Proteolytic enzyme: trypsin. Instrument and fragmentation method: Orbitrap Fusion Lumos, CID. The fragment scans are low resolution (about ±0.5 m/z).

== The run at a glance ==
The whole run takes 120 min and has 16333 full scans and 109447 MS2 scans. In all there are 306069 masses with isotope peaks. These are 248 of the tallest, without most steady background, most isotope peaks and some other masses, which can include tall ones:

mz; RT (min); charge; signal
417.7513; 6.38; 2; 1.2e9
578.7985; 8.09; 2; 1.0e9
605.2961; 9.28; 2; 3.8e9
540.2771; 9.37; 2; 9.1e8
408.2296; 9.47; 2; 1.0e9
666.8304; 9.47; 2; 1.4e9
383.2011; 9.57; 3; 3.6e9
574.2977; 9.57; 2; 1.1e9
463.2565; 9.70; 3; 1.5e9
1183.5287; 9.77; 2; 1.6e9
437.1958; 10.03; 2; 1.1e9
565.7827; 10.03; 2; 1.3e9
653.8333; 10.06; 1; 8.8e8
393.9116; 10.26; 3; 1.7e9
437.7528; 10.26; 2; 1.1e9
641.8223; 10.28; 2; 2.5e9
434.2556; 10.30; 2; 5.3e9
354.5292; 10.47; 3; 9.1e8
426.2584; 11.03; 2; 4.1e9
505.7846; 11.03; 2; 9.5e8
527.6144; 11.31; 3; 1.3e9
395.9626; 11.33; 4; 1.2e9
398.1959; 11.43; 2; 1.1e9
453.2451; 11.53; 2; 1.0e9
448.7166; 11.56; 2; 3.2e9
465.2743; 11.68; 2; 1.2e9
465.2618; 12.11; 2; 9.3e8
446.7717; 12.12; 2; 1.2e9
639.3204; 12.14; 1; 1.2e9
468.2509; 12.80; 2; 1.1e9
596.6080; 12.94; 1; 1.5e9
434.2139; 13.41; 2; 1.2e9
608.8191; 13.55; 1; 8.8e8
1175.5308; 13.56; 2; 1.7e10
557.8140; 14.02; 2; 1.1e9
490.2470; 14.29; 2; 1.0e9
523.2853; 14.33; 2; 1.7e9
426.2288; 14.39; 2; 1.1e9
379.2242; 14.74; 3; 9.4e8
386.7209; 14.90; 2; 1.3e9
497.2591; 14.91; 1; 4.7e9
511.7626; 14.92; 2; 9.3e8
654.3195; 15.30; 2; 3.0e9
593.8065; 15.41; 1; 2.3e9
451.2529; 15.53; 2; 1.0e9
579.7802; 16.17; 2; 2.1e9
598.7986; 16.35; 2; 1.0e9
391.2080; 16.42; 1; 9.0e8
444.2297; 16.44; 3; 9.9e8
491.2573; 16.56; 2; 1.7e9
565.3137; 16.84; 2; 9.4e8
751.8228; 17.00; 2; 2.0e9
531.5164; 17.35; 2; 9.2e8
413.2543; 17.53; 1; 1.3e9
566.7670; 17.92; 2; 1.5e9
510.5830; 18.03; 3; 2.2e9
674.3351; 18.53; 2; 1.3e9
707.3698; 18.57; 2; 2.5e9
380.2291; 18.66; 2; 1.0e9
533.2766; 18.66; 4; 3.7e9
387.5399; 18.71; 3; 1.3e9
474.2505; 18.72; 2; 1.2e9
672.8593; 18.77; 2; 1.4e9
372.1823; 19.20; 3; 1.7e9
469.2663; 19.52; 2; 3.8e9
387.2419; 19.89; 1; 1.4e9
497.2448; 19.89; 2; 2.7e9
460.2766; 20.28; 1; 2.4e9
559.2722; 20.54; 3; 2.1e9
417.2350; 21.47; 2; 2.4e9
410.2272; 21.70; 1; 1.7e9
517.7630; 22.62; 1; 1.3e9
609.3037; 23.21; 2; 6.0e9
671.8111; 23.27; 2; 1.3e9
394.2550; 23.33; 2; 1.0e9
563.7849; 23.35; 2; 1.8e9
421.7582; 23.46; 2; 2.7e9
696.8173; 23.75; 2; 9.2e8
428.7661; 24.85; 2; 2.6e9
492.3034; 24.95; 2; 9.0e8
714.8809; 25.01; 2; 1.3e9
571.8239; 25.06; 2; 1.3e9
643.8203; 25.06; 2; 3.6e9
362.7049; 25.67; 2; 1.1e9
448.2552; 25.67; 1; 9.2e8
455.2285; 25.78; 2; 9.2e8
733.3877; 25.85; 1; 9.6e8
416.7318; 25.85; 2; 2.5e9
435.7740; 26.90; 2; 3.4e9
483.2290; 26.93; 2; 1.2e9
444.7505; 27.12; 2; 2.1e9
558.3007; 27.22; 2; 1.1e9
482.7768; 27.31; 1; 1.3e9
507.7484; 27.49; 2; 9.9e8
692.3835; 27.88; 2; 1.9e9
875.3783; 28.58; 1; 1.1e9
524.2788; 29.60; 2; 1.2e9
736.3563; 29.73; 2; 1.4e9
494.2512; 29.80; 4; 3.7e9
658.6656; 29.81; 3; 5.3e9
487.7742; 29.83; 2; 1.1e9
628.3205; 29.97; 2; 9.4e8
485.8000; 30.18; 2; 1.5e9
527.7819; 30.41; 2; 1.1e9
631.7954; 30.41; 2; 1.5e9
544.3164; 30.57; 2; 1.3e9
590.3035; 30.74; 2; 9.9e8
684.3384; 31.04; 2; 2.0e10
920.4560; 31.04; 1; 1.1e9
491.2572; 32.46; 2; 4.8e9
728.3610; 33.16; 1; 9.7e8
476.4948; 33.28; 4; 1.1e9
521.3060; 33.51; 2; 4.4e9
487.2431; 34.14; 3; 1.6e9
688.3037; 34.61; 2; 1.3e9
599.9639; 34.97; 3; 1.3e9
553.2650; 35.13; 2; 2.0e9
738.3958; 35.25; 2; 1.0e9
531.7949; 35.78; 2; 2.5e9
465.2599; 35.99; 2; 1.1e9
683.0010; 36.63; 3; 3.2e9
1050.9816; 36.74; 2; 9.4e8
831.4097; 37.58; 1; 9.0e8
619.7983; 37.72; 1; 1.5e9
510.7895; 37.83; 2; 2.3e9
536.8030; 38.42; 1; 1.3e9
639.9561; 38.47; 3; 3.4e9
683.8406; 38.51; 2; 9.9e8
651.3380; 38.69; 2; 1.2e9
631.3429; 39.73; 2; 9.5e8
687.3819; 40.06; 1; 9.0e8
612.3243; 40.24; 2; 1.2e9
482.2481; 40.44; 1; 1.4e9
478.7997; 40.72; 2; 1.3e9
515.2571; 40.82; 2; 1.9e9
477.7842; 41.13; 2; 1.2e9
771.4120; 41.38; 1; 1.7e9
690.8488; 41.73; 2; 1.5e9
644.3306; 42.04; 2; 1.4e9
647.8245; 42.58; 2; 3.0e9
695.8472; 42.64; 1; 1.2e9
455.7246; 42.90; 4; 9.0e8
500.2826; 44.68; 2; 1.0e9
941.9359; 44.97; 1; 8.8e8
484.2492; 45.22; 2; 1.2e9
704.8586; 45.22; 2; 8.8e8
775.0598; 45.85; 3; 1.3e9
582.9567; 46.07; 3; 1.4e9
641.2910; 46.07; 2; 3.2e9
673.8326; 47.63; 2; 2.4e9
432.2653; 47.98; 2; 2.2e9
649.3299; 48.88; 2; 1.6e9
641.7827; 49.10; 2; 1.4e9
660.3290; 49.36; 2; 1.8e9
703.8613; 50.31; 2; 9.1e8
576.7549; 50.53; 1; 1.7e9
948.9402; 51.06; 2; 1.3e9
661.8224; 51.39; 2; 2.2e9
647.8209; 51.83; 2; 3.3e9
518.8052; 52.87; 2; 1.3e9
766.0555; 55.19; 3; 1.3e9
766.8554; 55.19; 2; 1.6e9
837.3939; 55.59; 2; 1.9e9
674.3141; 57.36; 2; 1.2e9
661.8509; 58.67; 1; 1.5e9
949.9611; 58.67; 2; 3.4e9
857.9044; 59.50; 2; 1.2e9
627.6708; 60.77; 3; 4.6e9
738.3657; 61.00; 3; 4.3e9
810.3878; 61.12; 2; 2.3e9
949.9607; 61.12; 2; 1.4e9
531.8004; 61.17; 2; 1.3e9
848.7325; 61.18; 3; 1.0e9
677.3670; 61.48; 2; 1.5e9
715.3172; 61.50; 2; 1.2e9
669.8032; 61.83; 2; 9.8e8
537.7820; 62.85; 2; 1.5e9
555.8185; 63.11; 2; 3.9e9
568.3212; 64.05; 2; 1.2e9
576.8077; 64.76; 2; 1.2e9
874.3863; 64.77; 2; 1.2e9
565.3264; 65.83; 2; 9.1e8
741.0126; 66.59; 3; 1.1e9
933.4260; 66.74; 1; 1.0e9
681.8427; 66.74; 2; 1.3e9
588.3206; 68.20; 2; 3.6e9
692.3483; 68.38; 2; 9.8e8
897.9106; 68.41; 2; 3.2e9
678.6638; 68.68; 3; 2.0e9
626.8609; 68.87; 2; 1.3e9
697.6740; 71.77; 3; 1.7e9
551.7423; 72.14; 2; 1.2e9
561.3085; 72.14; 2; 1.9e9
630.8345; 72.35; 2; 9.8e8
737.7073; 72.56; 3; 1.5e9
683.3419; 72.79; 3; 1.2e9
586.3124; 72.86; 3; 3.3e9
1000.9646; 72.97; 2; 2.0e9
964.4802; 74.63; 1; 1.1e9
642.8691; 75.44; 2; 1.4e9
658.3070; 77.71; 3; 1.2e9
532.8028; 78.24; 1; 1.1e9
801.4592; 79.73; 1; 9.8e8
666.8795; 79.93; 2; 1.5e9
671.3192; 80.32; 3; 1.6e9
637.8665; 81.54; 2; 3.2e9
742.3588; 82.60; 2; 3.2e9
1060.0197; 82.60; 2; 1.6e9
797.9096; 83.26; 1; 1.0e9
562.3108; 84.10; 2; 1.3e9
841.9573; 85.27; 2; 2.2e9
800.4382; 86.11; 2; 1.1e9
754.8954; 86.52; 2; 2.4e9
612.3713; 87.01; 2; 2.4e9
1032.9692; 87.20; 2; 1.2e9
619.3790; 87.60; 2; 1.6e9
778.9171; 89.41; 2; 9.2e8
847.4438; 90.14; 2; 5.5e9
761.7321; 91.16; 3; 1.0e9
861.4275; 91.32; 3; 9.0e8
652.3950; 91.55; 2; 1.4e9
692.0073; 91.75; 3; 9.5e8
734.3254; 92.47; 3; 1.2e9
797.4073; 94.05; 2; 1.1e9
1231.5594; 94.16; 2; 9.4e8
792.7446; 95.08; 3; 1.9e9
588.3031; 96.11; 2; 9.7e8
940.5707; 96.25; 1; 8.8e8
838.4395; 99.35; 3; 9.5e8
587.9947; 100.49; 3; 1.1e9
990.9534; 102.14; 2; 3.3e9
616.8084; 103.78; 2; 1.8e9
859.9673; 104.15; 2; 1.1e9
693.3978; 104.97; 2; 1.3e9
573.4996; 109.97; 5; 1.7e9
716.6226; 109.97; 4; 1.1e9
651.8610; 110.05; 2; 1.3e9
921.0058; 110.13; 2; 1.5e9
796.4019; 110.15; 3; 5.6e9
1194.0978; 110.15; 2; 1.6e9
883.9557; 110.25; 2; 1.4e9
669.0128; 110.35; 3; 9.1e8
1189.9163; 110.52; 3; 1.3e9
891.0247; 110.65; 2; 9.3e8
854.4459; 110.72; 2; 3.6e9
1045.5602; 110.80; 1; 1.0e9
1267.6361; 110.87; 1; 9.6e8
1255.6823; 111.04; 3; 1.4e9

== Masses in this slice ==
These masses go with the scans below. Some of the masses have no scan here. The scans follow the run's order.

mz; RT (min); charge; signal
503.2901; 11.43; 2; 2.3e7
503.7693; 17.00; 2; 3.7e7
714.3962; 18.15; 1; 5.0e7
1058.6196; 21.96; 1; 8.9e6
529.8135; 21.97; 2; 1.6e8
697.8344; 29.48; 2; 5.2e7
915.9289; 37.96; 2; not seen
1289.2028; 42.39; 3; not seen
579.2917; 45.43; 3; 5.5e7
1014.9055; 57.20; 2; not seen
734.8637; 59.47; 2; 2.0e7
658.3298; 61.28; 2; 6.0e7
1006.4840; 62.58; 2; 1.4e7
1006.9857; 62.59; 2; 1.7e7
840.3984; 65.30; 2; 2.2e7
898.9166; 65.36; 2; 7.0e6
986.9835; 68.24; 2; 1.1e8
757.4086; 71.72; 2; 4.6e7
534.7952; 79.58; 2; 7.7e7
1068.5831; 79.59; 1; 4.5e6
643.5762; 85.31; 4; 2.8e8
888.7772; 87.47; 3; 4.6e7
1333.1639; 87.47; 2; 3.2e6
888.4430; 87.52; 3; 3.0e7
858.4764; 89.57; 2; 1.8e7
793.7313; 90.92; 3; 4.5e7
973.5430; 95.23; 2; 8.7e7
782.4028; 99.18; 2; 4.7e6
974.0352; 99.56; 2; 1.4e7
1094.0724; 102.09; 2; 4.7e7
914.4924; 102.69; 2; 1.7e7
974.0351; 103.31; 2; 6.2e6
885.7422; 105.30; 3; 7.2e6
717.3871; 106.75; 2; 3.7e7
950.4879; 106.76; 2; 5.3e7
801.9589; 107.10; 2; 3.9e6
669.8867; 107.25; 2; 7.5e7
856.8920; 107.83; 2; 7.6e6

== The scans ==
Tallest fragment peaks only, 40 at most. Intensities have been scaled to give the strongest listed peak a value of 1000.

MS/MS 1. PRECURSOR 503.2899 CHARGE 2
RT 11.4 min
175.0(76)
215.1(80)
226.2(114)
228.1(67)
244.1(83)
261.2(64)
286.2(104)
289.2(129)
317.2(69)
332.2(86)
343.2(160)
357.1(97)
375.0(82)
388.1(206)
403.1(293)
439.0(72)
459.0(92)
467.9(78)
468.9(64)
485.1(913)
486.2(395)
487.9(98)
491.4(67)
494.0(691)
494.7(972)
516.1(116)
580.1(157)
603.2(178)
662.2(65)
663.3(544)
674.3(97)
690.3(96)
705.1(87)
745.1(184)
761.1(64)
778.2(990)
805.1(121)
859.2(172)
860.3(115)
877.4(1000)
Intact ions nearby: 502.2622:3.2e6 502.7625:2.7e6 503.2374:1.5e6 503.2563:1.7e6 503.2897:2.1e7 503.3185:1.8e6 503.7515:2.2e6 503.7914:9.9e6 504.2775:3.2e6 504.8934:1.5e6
Best match: KVDFIAANK
How sure: 99%
Competing matches: none found
Peak labels: b2 = 228.1; y2-NH3 = 244.1; y2 = 261.2; y3 or y6++ = 332.2; b3 = 343.2; y4 = 403.1; y8++ = 439.0; p-H2O++ = 494.0; y5 = 516.1; b5 = 603.2; y6 = 663.3; b6 = 674.3; b7 = 745.1; y7-NH3 = 761.1; y7 = 778.2; b8 = 859.2; b8 isotope = 860.3; y8 = 877.4

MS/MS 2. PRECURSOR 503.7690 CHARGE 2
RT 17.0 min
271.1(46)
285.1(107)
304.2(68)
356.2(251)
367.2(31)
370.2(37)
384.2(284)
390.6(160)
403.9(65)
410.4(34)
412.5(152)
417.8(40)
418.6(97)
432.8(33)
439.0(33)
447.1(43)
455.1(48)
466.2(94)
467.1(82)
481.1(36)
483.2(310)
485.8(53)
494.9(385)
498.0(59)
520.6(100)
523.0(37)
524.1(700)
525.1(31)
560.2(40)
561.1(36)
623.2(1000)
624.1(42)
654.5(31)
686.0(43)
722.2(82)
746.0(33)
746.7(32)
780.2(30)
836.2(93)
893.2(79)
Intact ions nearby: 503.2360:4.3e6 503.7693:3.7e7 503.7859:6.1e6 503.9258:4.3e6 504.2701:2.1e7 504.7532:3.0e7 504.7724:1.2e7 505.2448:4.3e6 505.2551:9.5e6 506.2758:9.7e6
Best match: IGNVVGYER
How sure: 99%
Competing matches: none found
Peak labels: b3 = 285.1; y2 = 304.2; a4 = 356.2; b4-NH3 = 367.2; b4 = 384.2; y7++ = 418.6; a5 = 455.1; b5-NH3 = 466.2; b5 = 483.2; p-H2O++ = 494.9; y4 = 524.1; y4 isotope = 525.1; y5 = 623.2; y5 isotope = 624.1; y6 = 722.2; y7 = 836.2

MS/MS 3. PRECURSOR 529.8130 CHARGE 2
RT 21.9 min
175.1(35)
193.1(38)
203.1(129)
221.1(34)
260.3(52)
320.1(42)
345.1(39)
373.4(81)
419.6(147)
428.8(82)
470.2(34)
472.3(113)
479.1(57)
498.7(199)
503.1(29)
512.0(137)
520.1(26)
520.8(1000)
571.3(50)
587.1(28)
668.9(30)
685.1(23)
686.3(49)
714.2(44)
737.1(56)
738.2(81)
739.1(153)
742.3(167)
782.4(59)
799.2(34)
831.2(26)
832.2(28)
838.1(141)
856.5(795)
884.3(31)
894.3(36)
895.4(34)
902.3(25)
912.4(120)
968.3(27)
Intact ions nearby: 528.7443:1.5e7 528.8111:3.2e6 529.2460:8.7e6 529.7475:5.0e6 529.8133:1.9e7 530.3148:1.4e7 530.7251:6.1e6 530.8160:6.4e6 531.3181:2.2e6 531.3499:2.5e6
Best match: TTNGNVVLIK
How sure: 99%
Competing matches: none found
Peak labels: a2 = 175.1; b2 = 203.1; y2 = 260.3; y3 = 373.4; y8++ = 428.8; b5-H2O = 470.2; y4 = 472.3; p-H2O++ = 520.8; y5 = 571.3; b6 = 587.1; b7 = 686.3; y7 = 742.3; b8-NH3 = 782.4; b8 = 799.2; y8 = 856.5; b9-H2O = 894.3; b9 = 912.4

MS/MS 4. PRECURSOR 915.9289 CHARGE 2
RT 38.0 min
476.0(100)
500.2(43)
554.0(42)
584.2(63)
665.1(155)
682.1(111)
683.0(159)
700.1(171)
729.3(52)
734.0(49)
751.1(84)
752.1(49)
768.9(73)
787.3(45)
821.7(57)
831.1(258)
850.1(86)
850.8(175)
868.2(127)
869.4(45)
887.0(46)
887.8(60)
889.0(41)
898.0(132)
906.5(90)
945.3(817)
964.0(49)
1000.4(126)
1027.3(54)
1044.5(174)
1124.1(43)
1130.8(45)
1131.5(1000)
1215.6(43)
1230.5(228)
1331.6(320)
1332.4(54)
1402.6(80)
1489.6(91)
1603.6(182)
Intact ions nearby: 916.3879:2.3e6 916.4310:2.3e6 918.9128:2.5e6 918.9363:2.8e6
Best match: VQNSATVSVNPEETC[Nethylmaleimide]K
How sure: 99%
Competing matches: none found
Peak labels: y3 = 476.0; b5 = 500.2; b6-NH3 = 584.2; b7 = 700.1; b8 = 787.3; y6 = 831.1; y7 = 945.3; b10 = 1000.4; y8-NH3 = 1027.3; y8 = 1044.5; y9 = 1131.5; y10 = 1230.5; y11 = 1331.6; y11 isotope = 1332.4; y12 = 1402.6; y13 = 1489.6; y14 = 1603.6

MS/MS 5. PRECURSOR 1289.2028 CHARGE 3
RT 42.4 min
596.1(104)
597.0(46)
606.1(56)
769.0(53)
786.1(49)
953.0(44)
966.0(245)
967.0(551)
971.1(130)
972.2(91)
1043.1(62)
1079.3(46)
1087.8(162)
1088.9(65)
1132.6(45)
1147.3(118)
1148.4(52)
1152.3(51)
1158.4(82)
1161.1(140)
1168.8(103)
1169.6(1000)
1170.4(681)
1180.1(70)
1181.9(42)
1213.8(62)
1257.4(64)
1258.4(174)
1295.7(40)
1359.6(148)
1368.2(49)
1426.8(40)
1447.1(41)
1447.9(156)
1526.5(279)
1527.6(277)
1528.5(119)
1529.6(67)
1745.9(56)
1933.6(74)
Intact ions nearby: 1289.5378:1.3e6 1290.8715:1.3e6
Best match: no reliable match

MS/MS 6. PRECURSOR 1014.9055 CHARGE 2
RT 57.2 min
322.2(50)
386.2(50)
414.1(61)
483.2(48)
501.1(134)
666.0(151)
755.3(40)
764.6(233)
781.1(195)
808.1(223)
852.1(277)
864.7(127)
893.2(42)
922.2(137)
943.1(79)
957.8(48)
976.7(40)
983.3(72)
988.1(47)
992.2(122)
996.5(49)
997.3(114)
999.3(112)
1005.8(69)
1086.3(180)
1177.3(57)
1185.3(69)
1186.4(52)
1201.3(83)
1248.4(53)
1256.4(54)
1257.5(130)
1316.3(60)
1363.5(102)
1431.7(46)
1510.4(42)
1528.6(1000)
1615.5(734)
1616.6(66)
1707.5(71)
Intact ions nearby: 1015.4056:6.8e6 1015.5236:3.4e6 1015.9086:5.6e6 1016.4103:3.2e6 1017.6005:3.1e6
Best match: NADISPDDDSFADNDDFR
How sure: 99%
Competing matches: none found
Peak labels: y2 = 322.2; a4 = 386.2; b4 = 414.1; b5-H2O = 483.2; b5 = 501.1; y5 = 666.0; y13++ = 764.6; y6 = 781.1; y14++ = 808.1; y7 = 852.1; y15++ = 864.7; y16++ = 922.2; b9 = 943.1; y17++ = 957.8; y8 = 999.3; p-H2O++ = 1005.8; y9 = 1086.3; b11 = 1177.3; y10 = 1201.3; b12 = 1248.4; y11 = 1316.3; b13 = 1363.5; y13-H2O = 1510.4; y13 = 1528.6; y14 = 1615.5; y14 isotope = 1616.6; b16 = 1707.5

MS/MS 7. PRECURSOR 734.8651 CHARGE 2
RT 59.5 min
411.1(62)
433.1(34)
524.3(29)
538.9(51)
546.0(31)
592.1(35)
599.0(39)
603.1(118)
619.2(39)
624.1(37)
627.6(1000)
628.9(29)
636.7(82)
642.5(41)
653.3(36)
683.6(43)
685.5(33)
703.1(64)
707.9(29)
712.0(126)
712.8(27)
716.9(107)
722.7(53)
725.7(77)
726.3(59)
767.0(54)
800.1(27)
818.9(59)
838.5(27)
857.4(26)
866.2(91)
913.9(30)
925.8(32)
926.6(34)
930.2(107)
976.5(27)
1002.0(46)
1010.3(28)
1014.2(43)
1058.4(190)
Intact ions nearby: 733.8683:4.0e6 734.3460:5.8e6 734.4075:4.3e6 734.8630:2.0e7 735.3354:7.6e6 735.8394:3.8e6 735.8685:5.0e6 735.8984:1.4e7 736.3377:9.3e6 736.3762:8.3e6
Best match: VDPVGAC[Nethylmaleimide]VGLNGSR
How sure: 99%
Competing matches: none found
Peak labels: b4 = 411.1; y4 = 433.1; b6 = 538.9; y5 = 546.0; y6 = 603.1; y12++ = 627.6; b7 = 767.0; b8 = 866.2; y8 = 930.2; y10 = 1058.4

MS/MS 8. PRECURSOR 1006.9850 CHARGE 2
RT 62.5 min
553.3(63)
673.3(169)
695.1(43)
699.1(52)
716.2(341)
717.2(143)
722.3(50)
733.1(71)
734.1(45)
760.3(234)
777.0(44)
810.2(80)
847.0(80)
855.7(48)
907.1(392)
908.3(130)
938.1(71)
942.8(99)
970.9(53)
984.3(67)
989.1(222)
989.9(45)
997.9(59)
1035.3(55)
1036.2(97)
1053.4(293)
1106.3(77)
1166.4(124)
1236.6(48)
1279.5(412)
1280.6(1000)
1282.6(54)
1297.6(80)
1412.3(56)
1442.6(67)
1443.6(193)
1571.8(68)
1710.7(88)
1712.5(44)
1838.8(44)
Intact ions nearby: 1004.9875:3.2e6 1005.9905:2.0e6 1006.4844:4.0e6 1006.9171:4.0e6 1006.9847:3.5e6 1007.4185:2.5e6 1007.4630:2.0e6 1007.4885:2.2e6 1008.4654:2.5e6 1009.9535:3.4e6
Best match: QALEQYPFQ[Deamidated]FSGGQQQR
How sure: 50%
Competing matches: QALEQ[Deamidated]YPFQFSGGQQQR, 30%; QALEQYPFQFSGGQQQR at M+1, 10%; Q[Deamidated]ALEQYPFQFSGGQQQR, 5%
The 1 Da shift has two readings: isotope or deamidation.
Peak labels, taking the likeliest candidate: b5-NH3 = 553.3; y6 = 673.3; b6-NH3 = 716.2; b6-NH3 isotope = 717.2; y12++ = 722.3; b6 = 733.1; y7 = 760.3; y8 = 907.1; y8 isotope = 908.3; y16++ = 942.8; p-H2O++ = 997.9; y9 = 1036.2; b9 = 1106.3; y10-NH3 = 1166.4; b10-NH3 = 1236.6; y11 = 1280.6; y12 = 1443.6; y13 = 1571.8; b15 = 1710.7; b16 = 1838.8

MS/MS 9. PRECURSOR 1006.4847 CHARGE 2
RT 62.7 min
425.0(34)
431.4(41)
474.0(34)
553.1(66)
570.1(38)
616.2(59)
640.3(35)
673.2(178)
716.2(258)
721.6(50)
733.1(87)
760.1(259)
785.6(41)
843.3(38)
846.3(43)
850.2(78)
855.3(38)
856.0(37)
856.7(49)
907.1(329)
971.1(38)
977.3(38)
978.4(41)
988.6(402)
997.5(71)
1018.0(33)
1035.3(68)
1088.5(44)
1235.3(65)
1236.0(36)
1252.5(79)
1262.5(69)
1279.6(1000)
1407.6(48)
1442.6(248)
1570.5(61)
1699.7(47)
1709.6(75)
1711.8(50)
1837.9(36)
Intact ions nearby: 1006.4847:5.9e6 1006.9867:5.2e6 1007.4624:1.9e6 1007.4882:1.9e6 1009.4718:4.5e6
Best match: QALEQYPFQFSGGQQQR
How sure: 99%
Competing matches: none found
Peak labels: b4-NH3 = 425.0; b5-NH3 = 553.1; b5 = 570.1; y5 = 616.2; y11++ = 640.3; y6 = 673.2; b6-NH3 = 716.2; b6 = 733.1; y7 = 760.1; y14++ = 850.2; y8 = 907.1; b8 = 977.3; p-H2O++ = 997.5; y9 = 1035.3; b9-NH3 = 1088.5; b10-NH3 = 1235.3; b10 = 1252.5; y11-NH3 = 1262.5; y11 = 1279.6; y12 = 1442.6; y13 = 1570.5; y14 = 1699.7; b15 = 1709.6; b16 = 1837.9

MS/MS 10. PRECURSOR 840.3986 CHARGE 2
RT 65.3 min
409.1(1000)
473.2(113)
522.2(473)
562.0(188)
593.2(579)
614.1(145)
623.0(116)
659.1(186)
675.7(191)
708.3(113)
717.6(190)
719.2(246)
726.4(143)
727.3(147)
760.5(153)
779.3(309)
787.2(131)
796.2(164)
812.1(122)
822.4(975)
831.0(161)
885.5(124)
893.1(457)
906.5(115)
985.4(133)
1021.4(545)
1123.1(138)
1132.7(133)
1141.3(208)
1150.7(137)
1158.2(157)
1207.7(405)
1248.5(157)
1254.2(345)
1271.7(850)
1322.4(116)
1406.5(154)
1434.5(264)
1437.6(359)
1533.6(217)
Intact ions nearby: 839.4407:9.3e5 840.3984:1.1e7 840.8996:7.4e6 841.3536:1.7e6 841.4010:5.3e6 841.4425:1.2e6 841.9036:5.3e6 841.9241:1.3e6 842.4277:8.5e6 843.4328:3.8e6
Best match: IEDDGEQNWAIYVK
How sure: 99%
Competing matches: none found
Peak labels: y3 = 409.1; b4 = 473.2; y4 = 522.2; y5 = 593.2; b6 = 659.1; y12++ = 719.2; y6 = 779.3; b7 = 787.2; y8 = 1021.4; b10-NH3 = 1141.3; y9 = 1150.7; y10 = 1207.7; b12 = 1434.5; y12 = 1437.6; b13 = 1533.6

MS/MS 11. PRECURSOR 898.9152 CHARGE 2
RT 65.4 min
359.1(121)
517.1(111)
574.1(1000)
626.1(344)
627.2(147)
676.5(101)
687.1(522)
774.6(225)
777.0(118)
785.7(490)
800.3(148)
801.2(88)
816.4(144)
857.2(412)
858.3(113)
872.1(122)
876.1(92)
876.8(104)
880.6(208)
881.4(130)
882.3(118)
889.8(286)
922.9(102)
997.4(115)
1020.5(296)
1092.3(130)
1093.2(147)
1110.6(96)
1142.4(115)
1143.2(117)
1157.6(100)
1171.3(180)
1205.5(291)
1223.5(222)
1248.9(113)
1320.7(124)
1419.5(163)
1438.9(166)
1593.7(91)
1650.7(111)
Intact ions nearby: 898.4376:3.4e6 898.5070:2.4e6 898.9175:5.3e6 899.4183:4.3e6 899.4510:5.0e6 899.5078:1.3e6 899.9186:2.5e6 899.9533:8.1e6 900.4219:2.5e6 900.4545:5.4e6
Best match: FTEGNC[Nethylmaleimide]YGIIGANGAGK
How sure: 99%
Competing matches: none found
Peak labels: y6 = 517.1; y7 = 574.1; y8 = 687.1; y15++ = 774.6; b6 = 777.0; y9 = 800.3; y9 isotope = 801.2; y16-H2O++ = 816.4; y10 = 857.2; y10 isotope = 858.3; p-H2O++ = 889.8; b8 = 997.4; y11 = 1020.5; b9-H2O = 1092.3; b9-NH3 = 1093.2; b10 = 1223.5; y14 = 1419.5; b15 = 1593.7; b16 = 1650.7

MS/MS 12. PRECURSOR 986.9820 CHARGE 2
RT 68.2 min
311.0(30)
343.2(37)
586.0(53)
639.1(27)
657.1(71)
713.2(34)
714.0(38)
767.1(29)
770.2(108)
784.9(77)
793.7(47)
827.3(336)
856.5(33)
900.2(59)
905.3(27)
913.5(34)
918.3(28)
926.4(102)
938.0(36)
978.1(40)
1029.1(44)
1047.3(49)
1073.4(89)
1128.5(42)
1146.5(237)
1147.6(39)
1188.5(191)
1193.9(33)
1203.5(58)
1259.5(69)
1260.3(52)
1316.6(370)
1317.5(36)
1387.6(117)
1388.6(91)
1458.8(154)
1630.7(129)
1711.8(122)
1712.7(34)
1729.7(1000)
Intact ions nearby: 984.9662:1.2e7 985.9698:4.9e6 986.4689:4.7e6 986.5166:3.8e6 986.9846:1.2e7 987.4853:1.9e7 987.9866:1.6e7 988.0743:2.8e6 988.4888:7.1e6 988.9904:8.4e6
Best match: ADEAQAAGADFVGGQELVPK
How sure: 99%
Competing matches: none found
Peak labels: y3 = 343.2; b6 = 586.0; b7-H2O = 639.1; b7 = 657.1; y6 = 713.2; b8 = 714.0; b9-H2O = 767.1; y7 = 770.2; y16++ = 793.7; y8 = 827.3; b10 = 900.2; y9 = 926.4; b11-H2O = 1029.1; b11 = 1047.3; y10 = 1073.4; b12-H2O = 1128.5; b12 = 1146.5; b12 isotope = 1147.6; y11 = 1188.5; b13 = 1203.5; y12 = 1259.5; y13 = 1316.6; y13 isotope = 1317.5; y14 = 1387.6; y15 = 1458.8; b17 = 1630.7; b18-H2O = 1711.8; b18 = 1729.7

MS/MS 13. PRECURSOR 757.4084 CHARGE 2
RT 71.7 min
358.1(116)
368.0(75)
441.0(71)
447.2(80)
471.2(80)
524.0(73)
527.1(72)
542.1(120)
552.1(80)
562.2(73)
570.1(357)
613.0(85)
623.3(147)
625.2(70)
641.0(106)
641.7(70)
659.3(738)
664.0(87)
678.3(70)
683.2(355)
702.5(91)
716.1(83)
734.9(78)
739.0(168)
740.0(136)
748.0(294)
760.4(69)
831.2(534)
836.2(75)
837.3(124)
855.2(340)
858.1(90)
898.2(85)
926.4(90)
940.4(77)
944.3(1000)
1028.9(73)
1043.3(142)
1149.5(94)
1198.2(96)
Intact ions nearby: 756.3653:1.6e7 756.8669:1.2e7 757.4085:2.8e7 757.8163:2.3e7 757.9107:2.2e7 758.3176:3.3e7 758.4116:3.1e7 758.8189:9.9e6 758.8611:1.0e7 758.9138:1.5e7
Best match: LEDLVIATPDVGGSK
How sure: 99%
Competing matches: none found
Peak labels: b3 = 358.1; y5 = 447.2; b4 = 471.2; a5 = 542.1; b5-H2O = 552.1; y6 = 562.2; b5 = 570.1; y7 = 659.3; b6 = 683.2; p-H2O++ = 748.0; y8 = 760.4; y9 = 831.2; b8-H2O = 837.3; b8 = 855.2; y10 = 944.3; y11 = 1043.3

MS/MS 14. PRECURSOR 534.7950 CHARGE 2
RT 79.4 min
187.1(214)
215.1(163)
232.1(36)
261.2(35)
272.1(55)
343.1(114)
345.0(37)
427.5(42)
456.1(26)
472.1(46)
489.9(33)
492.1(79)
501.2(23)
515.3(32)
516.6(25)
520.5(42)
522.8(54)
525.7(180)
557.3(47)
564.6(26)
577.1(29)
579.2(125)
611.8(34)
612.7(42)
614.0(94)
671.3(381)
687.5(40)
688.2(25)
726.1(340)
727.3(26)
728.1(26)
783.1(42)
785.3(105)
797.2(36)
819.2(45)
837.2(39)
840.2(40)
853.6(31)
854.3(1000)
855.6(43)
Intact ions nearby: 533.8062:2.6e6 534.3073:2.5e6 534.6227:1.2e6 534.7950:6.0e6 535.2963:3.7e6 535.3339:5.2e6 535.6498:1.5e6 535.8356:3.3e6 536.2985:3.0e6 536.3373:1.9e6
Best match: TIGAFSFLGR
How sure: 99%
Competing matches: none found
Peak labels: a2 = 187.1; b2 = 215.1; y2 = 232.1; b3 = 272.1; b4 = 343.1; y3 = 345.0; b5-H2O = 472.1; y4 = 492.1; p-H2O++ = 525.7; b6 = 577.1; y5 = 579.2; y6 = 726.1; y6 isotope = 727.3; y7 = 797.2; b8-H2O = 819.2; y8 = 854.3

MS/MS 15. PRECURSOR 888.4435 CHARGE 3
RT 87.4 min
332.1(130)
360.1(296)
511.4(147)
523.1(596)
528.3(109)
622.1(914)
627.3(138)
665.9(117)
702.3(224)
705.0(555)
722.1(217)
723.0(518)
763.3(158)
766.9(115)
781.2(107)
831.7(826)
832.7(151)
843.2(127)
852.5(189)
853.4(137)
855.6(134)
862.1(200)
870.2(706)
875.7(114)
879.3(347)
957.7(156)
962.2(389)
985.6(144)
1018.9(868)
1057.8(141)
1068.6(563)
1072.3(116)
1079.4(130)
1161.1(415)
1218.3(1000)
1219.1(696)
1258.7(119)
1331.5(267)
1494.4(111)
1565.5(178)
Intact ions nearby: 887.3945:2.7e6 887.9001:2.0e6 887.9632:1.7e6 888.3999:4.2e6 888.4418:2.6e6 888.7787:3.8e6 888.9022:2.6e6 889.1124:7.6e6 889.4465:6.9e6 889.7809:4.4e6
Best match: VQDGQVLEAGDELTEGSVNPHDILK
How sure: 90%
Competing matches: none found
Peak labels: b5 = 528.3; b6 = 627.3; b8-NH3 = 852.5; y24+++ = 855.6; y19++ = 1018.9; y20++ = 1068.6; y10 or b21-H2O++ = 1079.4; y22++ = 1161.1; y23++ = 1218.3

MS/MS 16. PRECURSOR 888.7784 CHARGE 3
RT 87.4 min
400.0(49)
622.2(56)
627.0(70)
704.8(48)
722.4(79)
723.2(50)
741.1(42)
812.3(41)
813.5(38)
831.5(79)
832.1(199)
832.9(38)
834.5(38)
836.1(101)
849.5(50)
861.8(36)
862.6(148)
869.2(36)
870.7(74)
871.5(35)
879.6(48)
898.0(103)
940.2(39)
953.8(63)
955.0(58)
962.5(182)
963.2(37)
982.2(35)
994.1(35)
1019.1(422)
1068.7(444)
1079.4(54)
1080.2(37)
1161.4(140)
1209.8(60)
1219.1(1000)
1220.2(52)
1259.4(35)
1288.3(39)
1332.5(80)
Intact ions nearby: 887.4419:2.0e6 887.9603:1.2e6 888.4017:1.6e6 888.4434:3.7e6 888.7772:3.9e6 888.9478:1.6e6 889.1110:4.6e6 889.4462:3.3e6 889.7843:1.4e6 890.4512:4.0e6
Best match: VQDGQVLEAGDELTEGSVNPHDILK at M+1
How sure: 98%
Competing matches: none found
Peak labels: b4 = 400.0; b6 = 627.0; b16-H2O++ = 812.3; y7 = 836.1; y16++ = 862.6; b8 = 869.2; y17++ = 898.0; b9 = 940.2; y18++ or b19-H2O++ = 962.5; y19++ = 1019.1; y20++ = 1068.7; y10 = 1079.4; y10 isotope = 1080.2; y22++ = 1161.4; y23++ = 1219.1

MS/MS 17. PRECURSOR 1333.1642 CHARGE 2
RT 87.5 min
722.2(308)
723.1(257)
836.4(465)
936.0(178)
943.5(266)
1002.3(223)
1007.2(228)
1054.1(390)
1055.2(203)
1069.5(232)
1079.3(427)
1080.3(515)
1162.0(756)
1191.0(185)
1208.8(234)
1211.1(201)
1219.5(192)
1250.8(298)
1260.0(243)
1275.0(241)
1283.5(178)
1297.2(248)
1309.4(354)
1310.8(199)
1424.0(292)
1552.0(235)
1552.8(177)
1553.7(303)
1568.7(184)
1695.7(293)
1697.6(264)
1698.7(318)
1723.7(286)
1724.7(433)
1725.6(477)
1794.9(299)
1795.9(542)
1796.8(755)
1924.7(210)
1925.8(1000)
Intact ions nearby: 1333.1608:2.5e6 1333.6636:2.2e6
Best match: VQDGQVLEAGDELTEGSVNPHDILK at M+2
How sure: 85%
Competing matches: none found
Peak labels: y6 = 722.2; y7 = 836.4; y10 = 1079.3; y12 = 1309.4; y16 = 1723.7; y17 = 1794.9; b19-NH3 = 1924.7

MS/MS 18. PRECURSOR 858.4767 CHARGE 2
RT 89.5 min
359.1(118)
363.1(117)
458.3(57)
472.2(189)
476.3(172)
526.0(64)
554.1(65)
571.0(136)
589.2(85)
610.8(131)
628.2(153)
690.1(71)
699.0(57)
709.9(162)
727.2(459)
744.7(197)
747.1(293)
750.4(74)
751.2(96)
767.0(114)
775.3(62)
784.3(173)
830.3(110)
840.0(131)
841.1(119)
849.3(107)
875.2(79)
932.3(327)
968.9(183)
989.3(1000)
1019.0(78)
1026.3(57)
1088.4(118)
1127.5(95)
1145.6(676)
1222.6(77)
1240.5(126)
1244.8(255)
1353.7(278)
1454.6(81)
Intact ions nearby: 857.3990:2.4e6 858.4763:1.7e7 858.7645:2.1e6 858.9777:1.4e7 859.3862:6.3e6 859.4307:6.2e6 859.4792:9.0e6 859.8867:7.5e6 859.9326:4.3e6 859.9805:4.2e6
Best match: NIMIVGVGGQGTLLTSR
How sure: 99%
Competing matches: none found
Peak labels: b3 = 359.1; y3 = 363.1; b4 = 472.2; y4 = 476.3; b5-NH3 = 554.1; b5 = 571.0; y5 = 589.2; b6 = 628.2; y6 = 690.1; a7 = 699.0; b7 = 727.2; y15++ = 744.7; y7 = 747.1; b8 = 784.3; p-H2O++ = 849.3; y8 = 875.2; y9 = 932.3; y10 = 989.3; b11 = 1026.3; y11 = 1088.4; b12 = 1127.5; y12 = 1145.6; b13-H2O = 1222.6; b13 = 1240.5; b14 = 1353.7; b15 = 1454.6

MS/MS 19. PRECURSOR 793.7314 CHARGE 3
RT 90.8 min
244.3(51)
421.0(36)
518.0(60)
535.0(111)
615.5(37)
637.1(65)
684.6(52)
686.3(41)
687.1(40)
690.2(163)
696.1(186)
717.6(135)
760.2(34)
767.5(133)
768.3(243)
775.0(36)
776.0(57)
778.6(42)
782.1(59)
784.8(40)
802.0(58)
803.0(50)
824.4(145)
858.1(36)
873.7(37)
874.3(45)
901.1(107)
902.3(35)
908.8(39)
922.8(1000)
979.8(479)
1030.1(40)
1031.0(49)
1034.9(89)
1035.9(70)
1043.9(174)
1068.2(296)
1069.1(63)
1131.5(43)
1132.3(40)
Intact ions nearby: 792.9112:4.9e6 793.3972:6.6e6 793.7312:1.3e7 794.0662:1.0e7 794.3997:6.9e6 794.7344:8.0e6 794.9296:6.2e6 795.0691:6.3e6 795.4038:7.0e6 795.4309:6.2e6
Best match: YEQNPVLTPFDGLQNFRDPK at M+1
How sure: 90%
Competing matches: none found
Peak labels: b3 = 421.0; b4-NH3 = 518.0; b4 = 535.0; y18-H2O+++ = 690.2; y18+++ = 696.1; y12++ = 717.6; y13++ = 768.3; b14++ = 802.0; y14++ = 824.4; y16++ = 922.8; y17++ = 979.8; y18-NH3++ or y18-H2O++ = 1034.9; y18++ = 1043.9; b18++ = 1068.2

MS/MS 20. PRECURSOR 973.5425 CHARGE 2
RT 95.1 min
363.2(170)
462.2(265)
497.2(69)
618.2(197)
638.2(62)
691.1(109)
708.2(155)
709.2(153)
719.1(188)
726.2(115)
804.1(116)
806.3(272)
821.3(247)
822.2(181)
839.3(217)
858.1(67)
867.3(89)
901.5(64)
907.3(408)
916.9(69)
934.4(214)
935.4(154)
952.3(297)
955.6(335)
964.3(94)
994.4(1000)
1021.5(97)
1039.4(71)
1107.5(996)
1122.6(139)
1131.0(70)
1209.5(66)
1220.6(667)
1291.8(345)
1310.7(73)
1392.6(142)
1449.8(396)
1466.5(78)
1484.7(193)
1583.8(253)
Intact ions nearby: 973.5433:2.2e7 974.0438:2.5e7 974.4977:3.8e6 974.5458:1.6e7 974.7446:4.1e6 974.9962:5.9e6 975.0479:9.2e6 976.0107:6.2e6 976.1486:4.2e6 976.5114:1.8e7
Best match: VLNGLGTAIISTSTGVVTDK
How sure: 99%
Competing matches: none found
Peak labels: y3 = 363.2; y4 = 462.2; b5 = 497.2; y6 = 618.2; b7-NH3 = 638.2; b8-H2O = 708.2; y7 = 719.1; b8 = 726.2; y8 = 806.3; b9-H2O = 821.3; b9 = 839.3; y18++ = 867.3; y9 = 907.3; b10 = 952.3; p-H2O++ = 964.3; y10 = 994.4; b11-H2O = 1021.5; b11 = 1039.4; y11 = 1107.5; b12-H2O = 1122.6; b13-H2O = 1209.5; y12 = 1220.6; y13 = 1291.8; b14-H2O = 1310.7; y14 = 1392.6; y15 = 1449.8; b16 = 1484.7; b17 = 1583.8

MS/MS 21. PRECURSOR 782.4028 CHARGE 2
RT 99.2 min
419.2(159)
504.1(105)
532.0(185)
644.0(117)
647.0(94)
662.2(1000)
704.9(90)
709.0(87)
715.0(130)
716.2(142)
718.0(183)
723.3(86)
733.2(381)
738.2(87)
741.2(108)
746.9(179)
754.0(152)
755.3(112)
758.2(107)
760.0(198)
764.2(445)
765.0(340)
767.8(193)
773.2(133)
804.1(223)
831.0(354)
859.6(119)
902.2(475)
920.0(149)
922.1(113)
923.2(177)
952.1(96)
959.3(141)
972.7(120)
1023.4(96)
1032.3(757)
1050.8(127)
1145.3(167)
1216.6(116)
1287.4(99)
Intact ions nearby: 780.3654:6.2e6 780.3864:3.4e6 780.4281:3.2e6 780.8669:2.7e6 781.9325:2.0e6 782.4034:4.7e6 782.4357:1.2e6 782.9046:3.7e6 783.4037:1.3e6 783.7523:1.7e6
Best match: YIAAIC[Nethylmaleimide]AAPSVFGR
How sure: 99%
Competing matches: none found
Peak labels: b4 = 419.2; a5 = 504.1; b5 = 532.0; y6-H2O or y12++ = 644.0; y6 = 662.2; y7-NH3 = 716.2; y7 = 733.2; b6 = 760.0; p-H2O++ = 773.2; y8 = 804.1; b7 = 831.0; b8 = 902.2; y9 = 1032.3; y10 = 1145.3; y11 = 1216.6; y12 = 1287.4

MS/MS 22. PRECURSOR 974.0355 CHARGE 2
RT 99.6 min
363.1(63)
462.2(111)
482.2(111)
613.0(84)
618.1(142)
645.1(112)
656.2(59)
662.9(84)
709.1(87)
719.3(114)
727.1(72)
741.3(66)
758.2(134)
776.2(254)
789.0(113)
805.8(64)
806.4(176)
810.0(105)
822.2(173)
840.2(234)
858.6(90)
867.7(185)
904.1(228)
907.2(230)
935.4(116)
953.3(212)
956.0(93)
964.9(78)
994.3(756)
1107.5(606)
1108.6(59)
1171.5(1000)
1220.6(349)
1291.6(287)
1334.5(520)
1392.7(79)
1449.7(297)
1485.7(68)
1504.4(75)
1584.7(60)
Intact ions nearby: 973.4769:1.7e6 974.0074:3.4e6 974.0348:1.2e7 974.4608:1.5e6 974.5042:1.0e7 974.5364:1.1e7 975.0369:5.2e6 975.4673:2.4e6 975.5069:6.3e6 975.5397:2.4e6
Against scan 20, this peptide measures about 0.99 Da heavier. The peaks in common include scan 20's y8, y9, y10, y11, y12, y13, y14 and y15.
Best match: VLN[Deamidated]GLGTAIISTSTGVVTDK
How sure: 90%
Competing matches: none found
Peak labels: y3 = 363.1; y4 = 462.2; y6 = 618.1; b7 = 656.2; b8-H2O = 709.1; y7 = 719.3; b8 = 727.1; y8 = 806.4; b9 = 840.2; y9 = 907.2; b10-H2O = 935.4; b10 = 953.3; p-H2O++ = 964.9; y10 = 994.3; y11 = 1107.5; y11 isotope = 1108.6; y12 = 1220.6; y13 = 1291.6; y14 = 1392.7; y15 = 1449.7; b16 = 1485.7; b17 = 1584.7

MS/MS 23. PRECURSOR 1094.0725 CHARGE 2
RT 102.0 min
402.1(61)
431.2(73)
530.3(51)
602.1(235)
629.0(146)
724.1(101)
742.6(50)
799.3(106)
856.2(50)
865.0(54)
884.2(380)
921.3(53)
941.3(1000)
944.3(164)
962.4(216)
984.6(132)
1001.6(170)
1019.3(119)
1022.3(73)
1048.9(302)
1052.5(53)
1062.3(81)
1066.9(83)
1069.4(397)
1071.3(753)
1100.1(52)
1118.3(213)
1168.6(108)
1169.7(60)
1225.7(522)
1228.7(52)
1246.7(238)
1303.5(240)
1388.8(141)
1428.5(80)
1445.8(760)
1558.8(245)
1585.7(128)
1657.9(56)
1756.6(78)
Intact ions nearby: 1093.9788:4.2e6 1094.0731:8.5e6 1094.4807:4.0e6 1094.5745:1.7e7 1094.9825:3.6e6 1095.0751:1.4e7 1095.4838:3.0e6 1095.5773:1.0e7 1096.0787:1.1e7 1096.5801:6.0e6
Best match: DETIAVIGYGVQGPGQSLNLR
How sure: 99%
Competing matches: none found
Peak labels: y3 = 402.1; a4 = 431.2; b5 = 530.3; y5 = 602.1; b6 = 629.0; b7-H2O = 724.1; b8 = 799.3; y17++ = 865.0; y8 = 884.2; y18++ = 921.3; y9 = 941.3; b9-H2O = 944.3; b9 = 962.4; b10 = 1019.3; y10-NH3 = 1052.5; y10 = 1069.4; b11 = 1118.3; y11 = 1168.6; y11 isotope = 1169.7; y12 = 1225.7; b12-H2O = 1228.7; b12 = 1246.7; b13 = 1303.5; y13 = 1388.8; y14-NH3 = 1428.5; y14 = 1445.8; y15 = 1558.8; b16 = 1585.7; y16 = 1657.9

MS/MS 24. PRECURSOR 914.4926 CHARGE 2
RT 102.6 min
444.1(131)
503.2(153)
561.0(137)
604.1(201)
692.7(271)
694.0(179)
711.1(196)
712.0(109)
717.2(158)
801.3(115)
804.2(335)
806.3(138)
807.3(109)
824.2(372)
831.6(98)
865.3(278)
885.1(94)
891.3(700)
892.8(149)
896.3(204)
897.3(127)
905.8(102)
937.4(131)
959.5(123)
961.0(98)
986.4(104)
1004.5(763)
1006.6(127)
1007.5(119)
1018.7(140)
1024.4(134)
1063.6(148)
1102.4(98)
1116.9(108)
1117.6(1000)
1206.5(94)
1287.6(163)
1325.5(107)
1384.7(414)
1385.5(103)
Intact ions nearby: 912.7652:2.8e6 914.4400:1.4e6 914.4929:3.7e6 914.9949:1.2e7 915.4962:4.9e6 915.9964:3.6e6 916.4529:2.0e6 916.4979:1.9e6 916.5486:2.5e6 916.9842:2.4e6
Best match: ITDNPGIIISSITDVNR
How sure: 99%
Competing matches: none found
Peak labels: b4 = 444.1; y4 = 503.2; y5 = 604.1; y13++ = 692.7; b7-NH3 = 694.0; b7 = 711.1; b7 isotope = 712.0; y6 = 717.2; y7 = 804.2; b8-H2O = 806.3; b8 = 824.2; y8 = 891.3; b9 = 937.4; y9-H2O = 986.4; y9 = 1004.5; b10-H2O = 1006.6; b10 = 1024.4; y10 = 1117.6; b12-H2O = 1206.5; y12 = 1287.6; b13 = 1325.5; y13 = 1384.7; y13 isotope = 1385.5

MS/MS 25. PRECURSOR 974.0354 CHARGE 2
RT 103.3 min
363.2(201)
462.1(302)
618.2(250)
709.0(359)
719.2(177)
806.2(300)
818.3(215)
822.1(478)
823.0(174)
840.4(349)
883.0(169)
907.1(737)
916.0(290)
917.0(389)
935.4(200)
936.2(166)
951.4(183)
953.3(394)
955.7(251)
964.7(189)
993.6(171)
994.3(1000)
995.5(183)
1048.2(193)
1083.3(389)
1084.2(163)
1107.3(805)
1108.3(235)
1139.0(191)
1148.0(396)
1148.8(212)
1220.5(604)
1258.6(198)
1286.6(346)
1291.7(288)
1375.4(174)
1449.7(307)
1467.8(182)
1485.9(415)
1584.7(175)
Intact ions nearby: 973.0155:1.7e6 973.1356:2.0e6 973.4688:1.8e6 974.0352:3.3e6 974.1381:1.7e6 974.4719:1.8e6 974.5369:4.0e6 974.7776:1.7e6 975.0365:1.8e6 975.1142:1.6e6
Same precursor as scan 22, but 4 min later. The peaks in common include scan 22's y7, y8, y9, y10, y11, y12, y13 and y15.
Best match: VLN[Deamidated]GLGTAIISTSTGVVTDK
How sure: 90%
Competing matches: none found
Peak labels: y3 = 363.2; y4 = 462.1; y6 = 618.2; y7 = 719.2; y8 = 806.2; b9 = 840.4; y9 = 907.1; b10-H2O = 935.4; b10 = 953.3; p-H2O++ = 964.7; y10 = 994.3; y11 = 1107.3; y11 isotope = 1108.3; y12 = 1220.5; y13 = 1291.7; y15 = 1449.7; b16-H2O = 1467.8; b16 = 1485.9; b17 = 1584.7

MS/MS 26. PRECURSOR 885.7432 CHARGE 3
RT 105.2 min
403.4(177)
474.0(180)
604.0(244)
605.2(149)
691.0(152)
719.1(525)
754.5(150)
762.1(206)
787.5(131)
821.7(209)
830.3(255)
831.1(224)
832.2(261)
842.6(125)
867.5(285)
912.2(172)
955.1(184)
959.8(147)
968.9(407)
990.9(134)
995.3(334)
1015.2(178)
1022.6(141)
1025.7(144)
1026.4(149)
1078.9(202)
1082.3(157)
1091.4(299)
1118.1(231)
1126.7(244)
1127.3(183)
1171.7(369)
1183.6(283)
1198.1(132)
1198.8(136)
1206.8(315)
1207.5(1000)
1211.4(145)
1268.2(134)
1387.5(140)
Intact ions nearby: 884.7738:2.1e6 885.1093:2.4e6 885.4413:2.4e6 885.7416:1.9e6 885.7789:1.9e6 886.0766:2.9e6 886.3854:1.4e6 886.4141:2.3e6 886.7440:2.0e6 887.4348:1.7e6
Best match: no peptide assigned

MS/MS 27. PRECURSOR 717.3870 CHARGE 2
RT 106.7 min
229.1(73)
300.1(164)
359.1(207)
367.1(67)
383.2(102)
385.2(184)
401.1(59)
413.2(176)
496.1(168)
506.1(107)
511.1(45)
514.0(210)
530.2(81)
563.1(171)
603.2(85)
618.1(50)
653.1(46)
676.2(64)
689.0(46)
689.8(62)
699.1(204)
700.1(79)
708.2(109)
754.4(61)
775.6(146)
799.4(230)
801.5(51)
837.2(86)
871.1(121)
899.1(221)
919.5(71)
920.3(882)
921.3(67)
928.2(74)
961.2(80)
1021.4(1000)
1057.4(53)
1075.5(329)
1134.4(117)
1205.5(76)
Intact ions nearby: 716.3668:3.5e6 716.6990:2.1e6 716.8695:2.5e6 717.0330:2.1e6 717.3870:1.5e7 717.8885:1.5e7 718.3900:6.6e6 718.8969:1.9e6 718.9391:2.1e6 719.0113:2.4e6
Best match: LDAITPFIGFPDK
How sure: 99%
Competing matches: none found
Peak labels: b2 = 229.1; b3 = 300.1; y3 = 359.1; a4 = 385.2; b4 = 413.2; b5-H2O = 496.1; y4 = 506.1; y9++ = 511.1; b5 = 514.0; y5 = 563.1; y11++ = 603.2; y6 = 676.2; p-H2O++ = 708.2; y8 = 920.3; y8 isotope = 921.3; b9 = 928.2; y9 = 1021.4; b10-H2O = 1057.4; b10 = 1075.5; y10 = 1134.4; y11 = 1205.5

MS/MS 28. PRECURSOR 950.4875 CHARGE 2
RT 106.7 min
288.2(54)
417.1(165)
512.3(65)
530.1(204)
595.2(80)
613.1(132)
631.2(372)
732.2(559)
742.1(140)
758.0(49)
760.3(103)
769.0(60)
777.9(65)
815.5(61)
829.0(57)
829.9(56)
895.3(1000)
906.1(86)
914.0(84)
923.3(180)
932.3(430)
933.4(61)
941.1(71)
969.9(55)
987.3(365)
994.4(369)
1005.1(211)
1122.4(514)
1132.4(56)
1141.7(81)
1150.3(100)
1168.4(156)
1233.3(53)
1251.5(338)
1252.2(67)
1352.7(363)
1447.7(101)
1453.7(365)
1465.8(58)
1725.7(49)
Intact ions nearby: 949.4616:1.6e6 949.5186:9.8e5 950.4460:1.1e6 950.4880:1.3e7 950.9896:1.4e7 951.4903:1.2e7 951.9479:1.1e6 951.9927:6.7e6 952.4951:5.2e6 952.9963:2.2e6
Best match: ELGFTTEQVYTTLELR
How sure: 99%
Competing matches: none found
Peak labels: y2 = 288.2; y3 = 417.1; y4-H2O = 512.3; b5-H2O or y4 = 530.1; y5-H2O = 613.1; y5 = 631.2; y6 = 732.2; b7-H2O = 760.3; y7 = 895.3; b8 = 906.1; b9-H2O = 987.3; y8 = 994.4; y9 = 1122.4; b10-H2O = 1150.3; b10 = 1168.4; y10 = 1251.5; y11 = 1352.7; y12 = 1453.7; b15 = 1725.7

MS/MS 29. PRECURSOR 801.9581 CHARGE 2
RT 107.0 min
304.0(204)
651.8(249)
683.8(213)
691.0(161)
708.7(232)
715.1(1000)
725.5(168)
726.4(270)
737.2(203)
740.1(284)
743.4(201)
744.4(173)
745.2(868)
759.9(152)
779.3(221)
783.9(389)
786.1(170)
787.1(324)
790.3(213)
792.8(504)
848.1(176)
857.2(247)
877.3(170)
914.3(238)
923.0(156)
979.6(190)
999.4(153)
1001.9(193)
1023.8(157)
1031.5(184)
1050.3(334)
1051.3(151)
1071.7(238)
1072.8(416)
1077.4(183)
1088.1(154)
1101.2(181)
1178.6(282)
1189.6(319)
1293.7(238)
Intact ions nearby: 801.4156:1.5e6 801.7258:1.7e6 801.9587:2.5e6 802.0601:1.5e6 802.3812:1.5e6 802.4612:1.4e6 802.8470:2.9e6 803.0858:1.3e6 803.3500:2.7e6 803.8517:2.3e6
Best match: IPVDTYNNILTVLK
How sure: 70%
Competing matches: none found
Peak labels: y13++ = 745.2; p-H2O++ = 792.8; y8 = 914.3; y9 = 1077.4; y10 = 1178.6; y11 = 1293.7

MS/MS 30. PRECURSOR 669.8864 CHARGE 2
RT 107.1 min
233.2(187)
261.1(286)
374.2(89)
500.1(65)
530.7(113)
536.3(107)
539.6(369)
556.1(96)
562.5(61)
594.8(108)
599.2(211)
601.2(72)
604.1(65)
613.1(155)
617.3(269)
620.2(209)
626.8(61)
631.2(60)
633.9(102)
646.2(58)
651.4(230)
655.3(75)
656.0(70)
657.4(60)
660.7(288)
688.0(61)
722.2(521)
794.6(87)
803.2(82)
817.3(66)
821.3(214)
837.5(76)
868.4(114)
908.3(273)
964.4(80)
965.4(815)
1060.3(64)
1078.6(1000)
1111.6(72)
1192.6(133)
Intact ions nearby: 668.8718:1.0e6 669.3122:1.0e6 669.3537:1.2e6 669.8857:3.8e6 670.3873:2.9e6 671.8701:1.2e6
Best match: IFIGSVADYIIK
How sure: 99%
Competing matches: none found
Peak labels: a2 = 233.2; b2 = 261.1; b3 = 374.2; b5-H2O = 500.1; y10-H2O++ = 530.7; y4 = 536.3; y10++ = 539.6; b6-H2O = 599.2; y11++ = 613.1; b6 = 617.3; y5 = 651.4; p-H2O++ = 660.7; y6 = 722.2; b8 = 803.2; y7 = 821.3; y8 = 908.3; y9 = 965.4; y10-H2O = 1060.3; y10 = 1078.6; b11 = 1192.6

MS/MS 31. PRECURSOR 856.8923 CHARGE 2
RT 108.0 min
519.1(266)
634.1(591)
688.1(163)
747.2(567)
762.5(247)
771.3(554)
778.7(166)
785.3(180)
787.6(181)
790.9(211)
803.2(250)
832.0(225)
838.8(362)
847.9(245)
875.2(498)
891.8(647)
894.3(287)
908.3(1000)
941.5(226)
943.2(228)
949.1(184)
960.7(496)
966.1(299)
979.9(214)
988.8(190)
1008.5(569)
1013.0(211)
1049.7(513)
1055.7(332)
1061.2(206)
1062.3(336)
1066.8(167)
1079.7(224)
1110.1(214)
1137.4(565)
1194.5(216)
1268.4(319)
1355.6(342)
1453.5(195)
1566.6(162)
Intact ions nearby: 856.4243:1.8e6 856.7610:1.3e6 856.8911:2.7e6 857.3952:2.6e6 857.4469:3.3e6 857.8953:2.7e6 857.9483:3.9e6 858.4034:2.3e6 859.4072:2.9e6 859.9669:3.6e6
Best match: GNWSMENFIDMQIK
How sure: 99%
Competing matches: none found
Peak labels: y4 = 519.1; y5 = 634.1; b6-NH3 = 688.1; y6 = 747.2; y12++ = 771.3; p-H2O++ = 847.9; y7 = 894.3; b8-NH3 = 949.1; b8 = 966.1; y8 = 1008.5; b9-H2O = 1061.2; b9-NH3 = 1062.3; y9 = 1137.4; b10 = 1194.5; y10 = 1268.4; y11 = 1355.6; b12 = 1453.5; b13 = 1566.6

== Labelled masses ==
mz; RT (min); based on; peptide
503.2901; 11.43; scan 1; KVDFIAANK
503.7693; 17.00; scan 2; IGNVVGYER
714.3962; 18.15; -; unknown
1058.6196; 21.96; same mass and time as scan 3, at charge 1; TTNGNVVLIK
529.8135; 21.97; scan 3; TTNGNVVLIK
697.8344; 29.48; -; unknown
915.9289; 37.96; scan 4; VQNSATVSVNPEETC[Nethylmaleimide]K
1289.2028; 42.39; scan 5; unknown
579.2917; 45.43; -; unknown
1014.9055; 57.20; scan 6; NADISPDDDSFADNDDFR
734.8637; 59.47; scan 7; VDPVGAC[Nethylmaleimide]VGLNGSR
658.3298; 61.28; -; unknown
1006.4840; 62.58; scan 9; QALEQYPFQFSGGQQQR
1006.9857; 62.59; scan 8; QALEQYPFQ[Deamidated]FSGGQQQR (uncertain)
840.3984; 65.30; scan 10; IEDDGEQNWAIYVK
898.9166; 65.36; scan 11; FTEGNC[Nethylmaleimide]YGIIGANGAGK
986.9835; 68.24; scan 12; ADEAQAAGADFVGGQELVPK
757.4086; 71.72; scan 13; LEDLVIATPDVGGSK
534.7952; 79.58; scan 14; TIGAFSFLGR
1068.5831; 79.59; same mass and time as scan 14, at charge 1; TIGAFSFLGR
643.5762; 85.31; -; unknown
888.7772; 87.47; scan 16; VQDGQVLEAGDELTEGSVNPHDILK at M+1
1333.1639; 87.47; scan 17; VQDGQVLEAGDELTEGSVNPHDILK at M+2
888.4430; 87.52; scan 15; VQDGQVLEAGDELTEGSVNPHDILK
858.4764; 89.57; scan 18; NIMIVGVGGQGTLLTSR
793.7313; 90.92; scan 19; YEQNPVLTPFDGLQNFRDPK at M+1
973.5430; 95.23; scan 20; VLNGLGTAIISTSTGVVTDK
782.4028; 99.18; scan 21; YIAAIC[Nethylmaleimide]AAPSVFGR
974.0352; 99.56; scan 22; VLN[Deamidated]GLGTAIISTSTGVVTDK
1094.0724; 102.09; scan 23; DETIAVIGYGVQGPGQSLNLR
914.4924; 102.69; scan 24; ITDNPGIIISSITDVNR
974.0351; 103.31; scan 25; VLN[Deamidated]GLGTAIISTSTGVVTDK
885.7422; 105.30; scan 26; unknown
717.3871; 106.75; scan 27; LDAITPFIGFPDK
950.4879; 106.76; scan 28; ELGFTTEQVYTTLELR
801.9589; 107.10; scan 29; IPVDTYNNILTVLK (uncertain)
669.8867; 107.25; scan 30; IFIGSVADYIIK
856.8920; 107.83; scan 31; GNWSMENFIDMQIK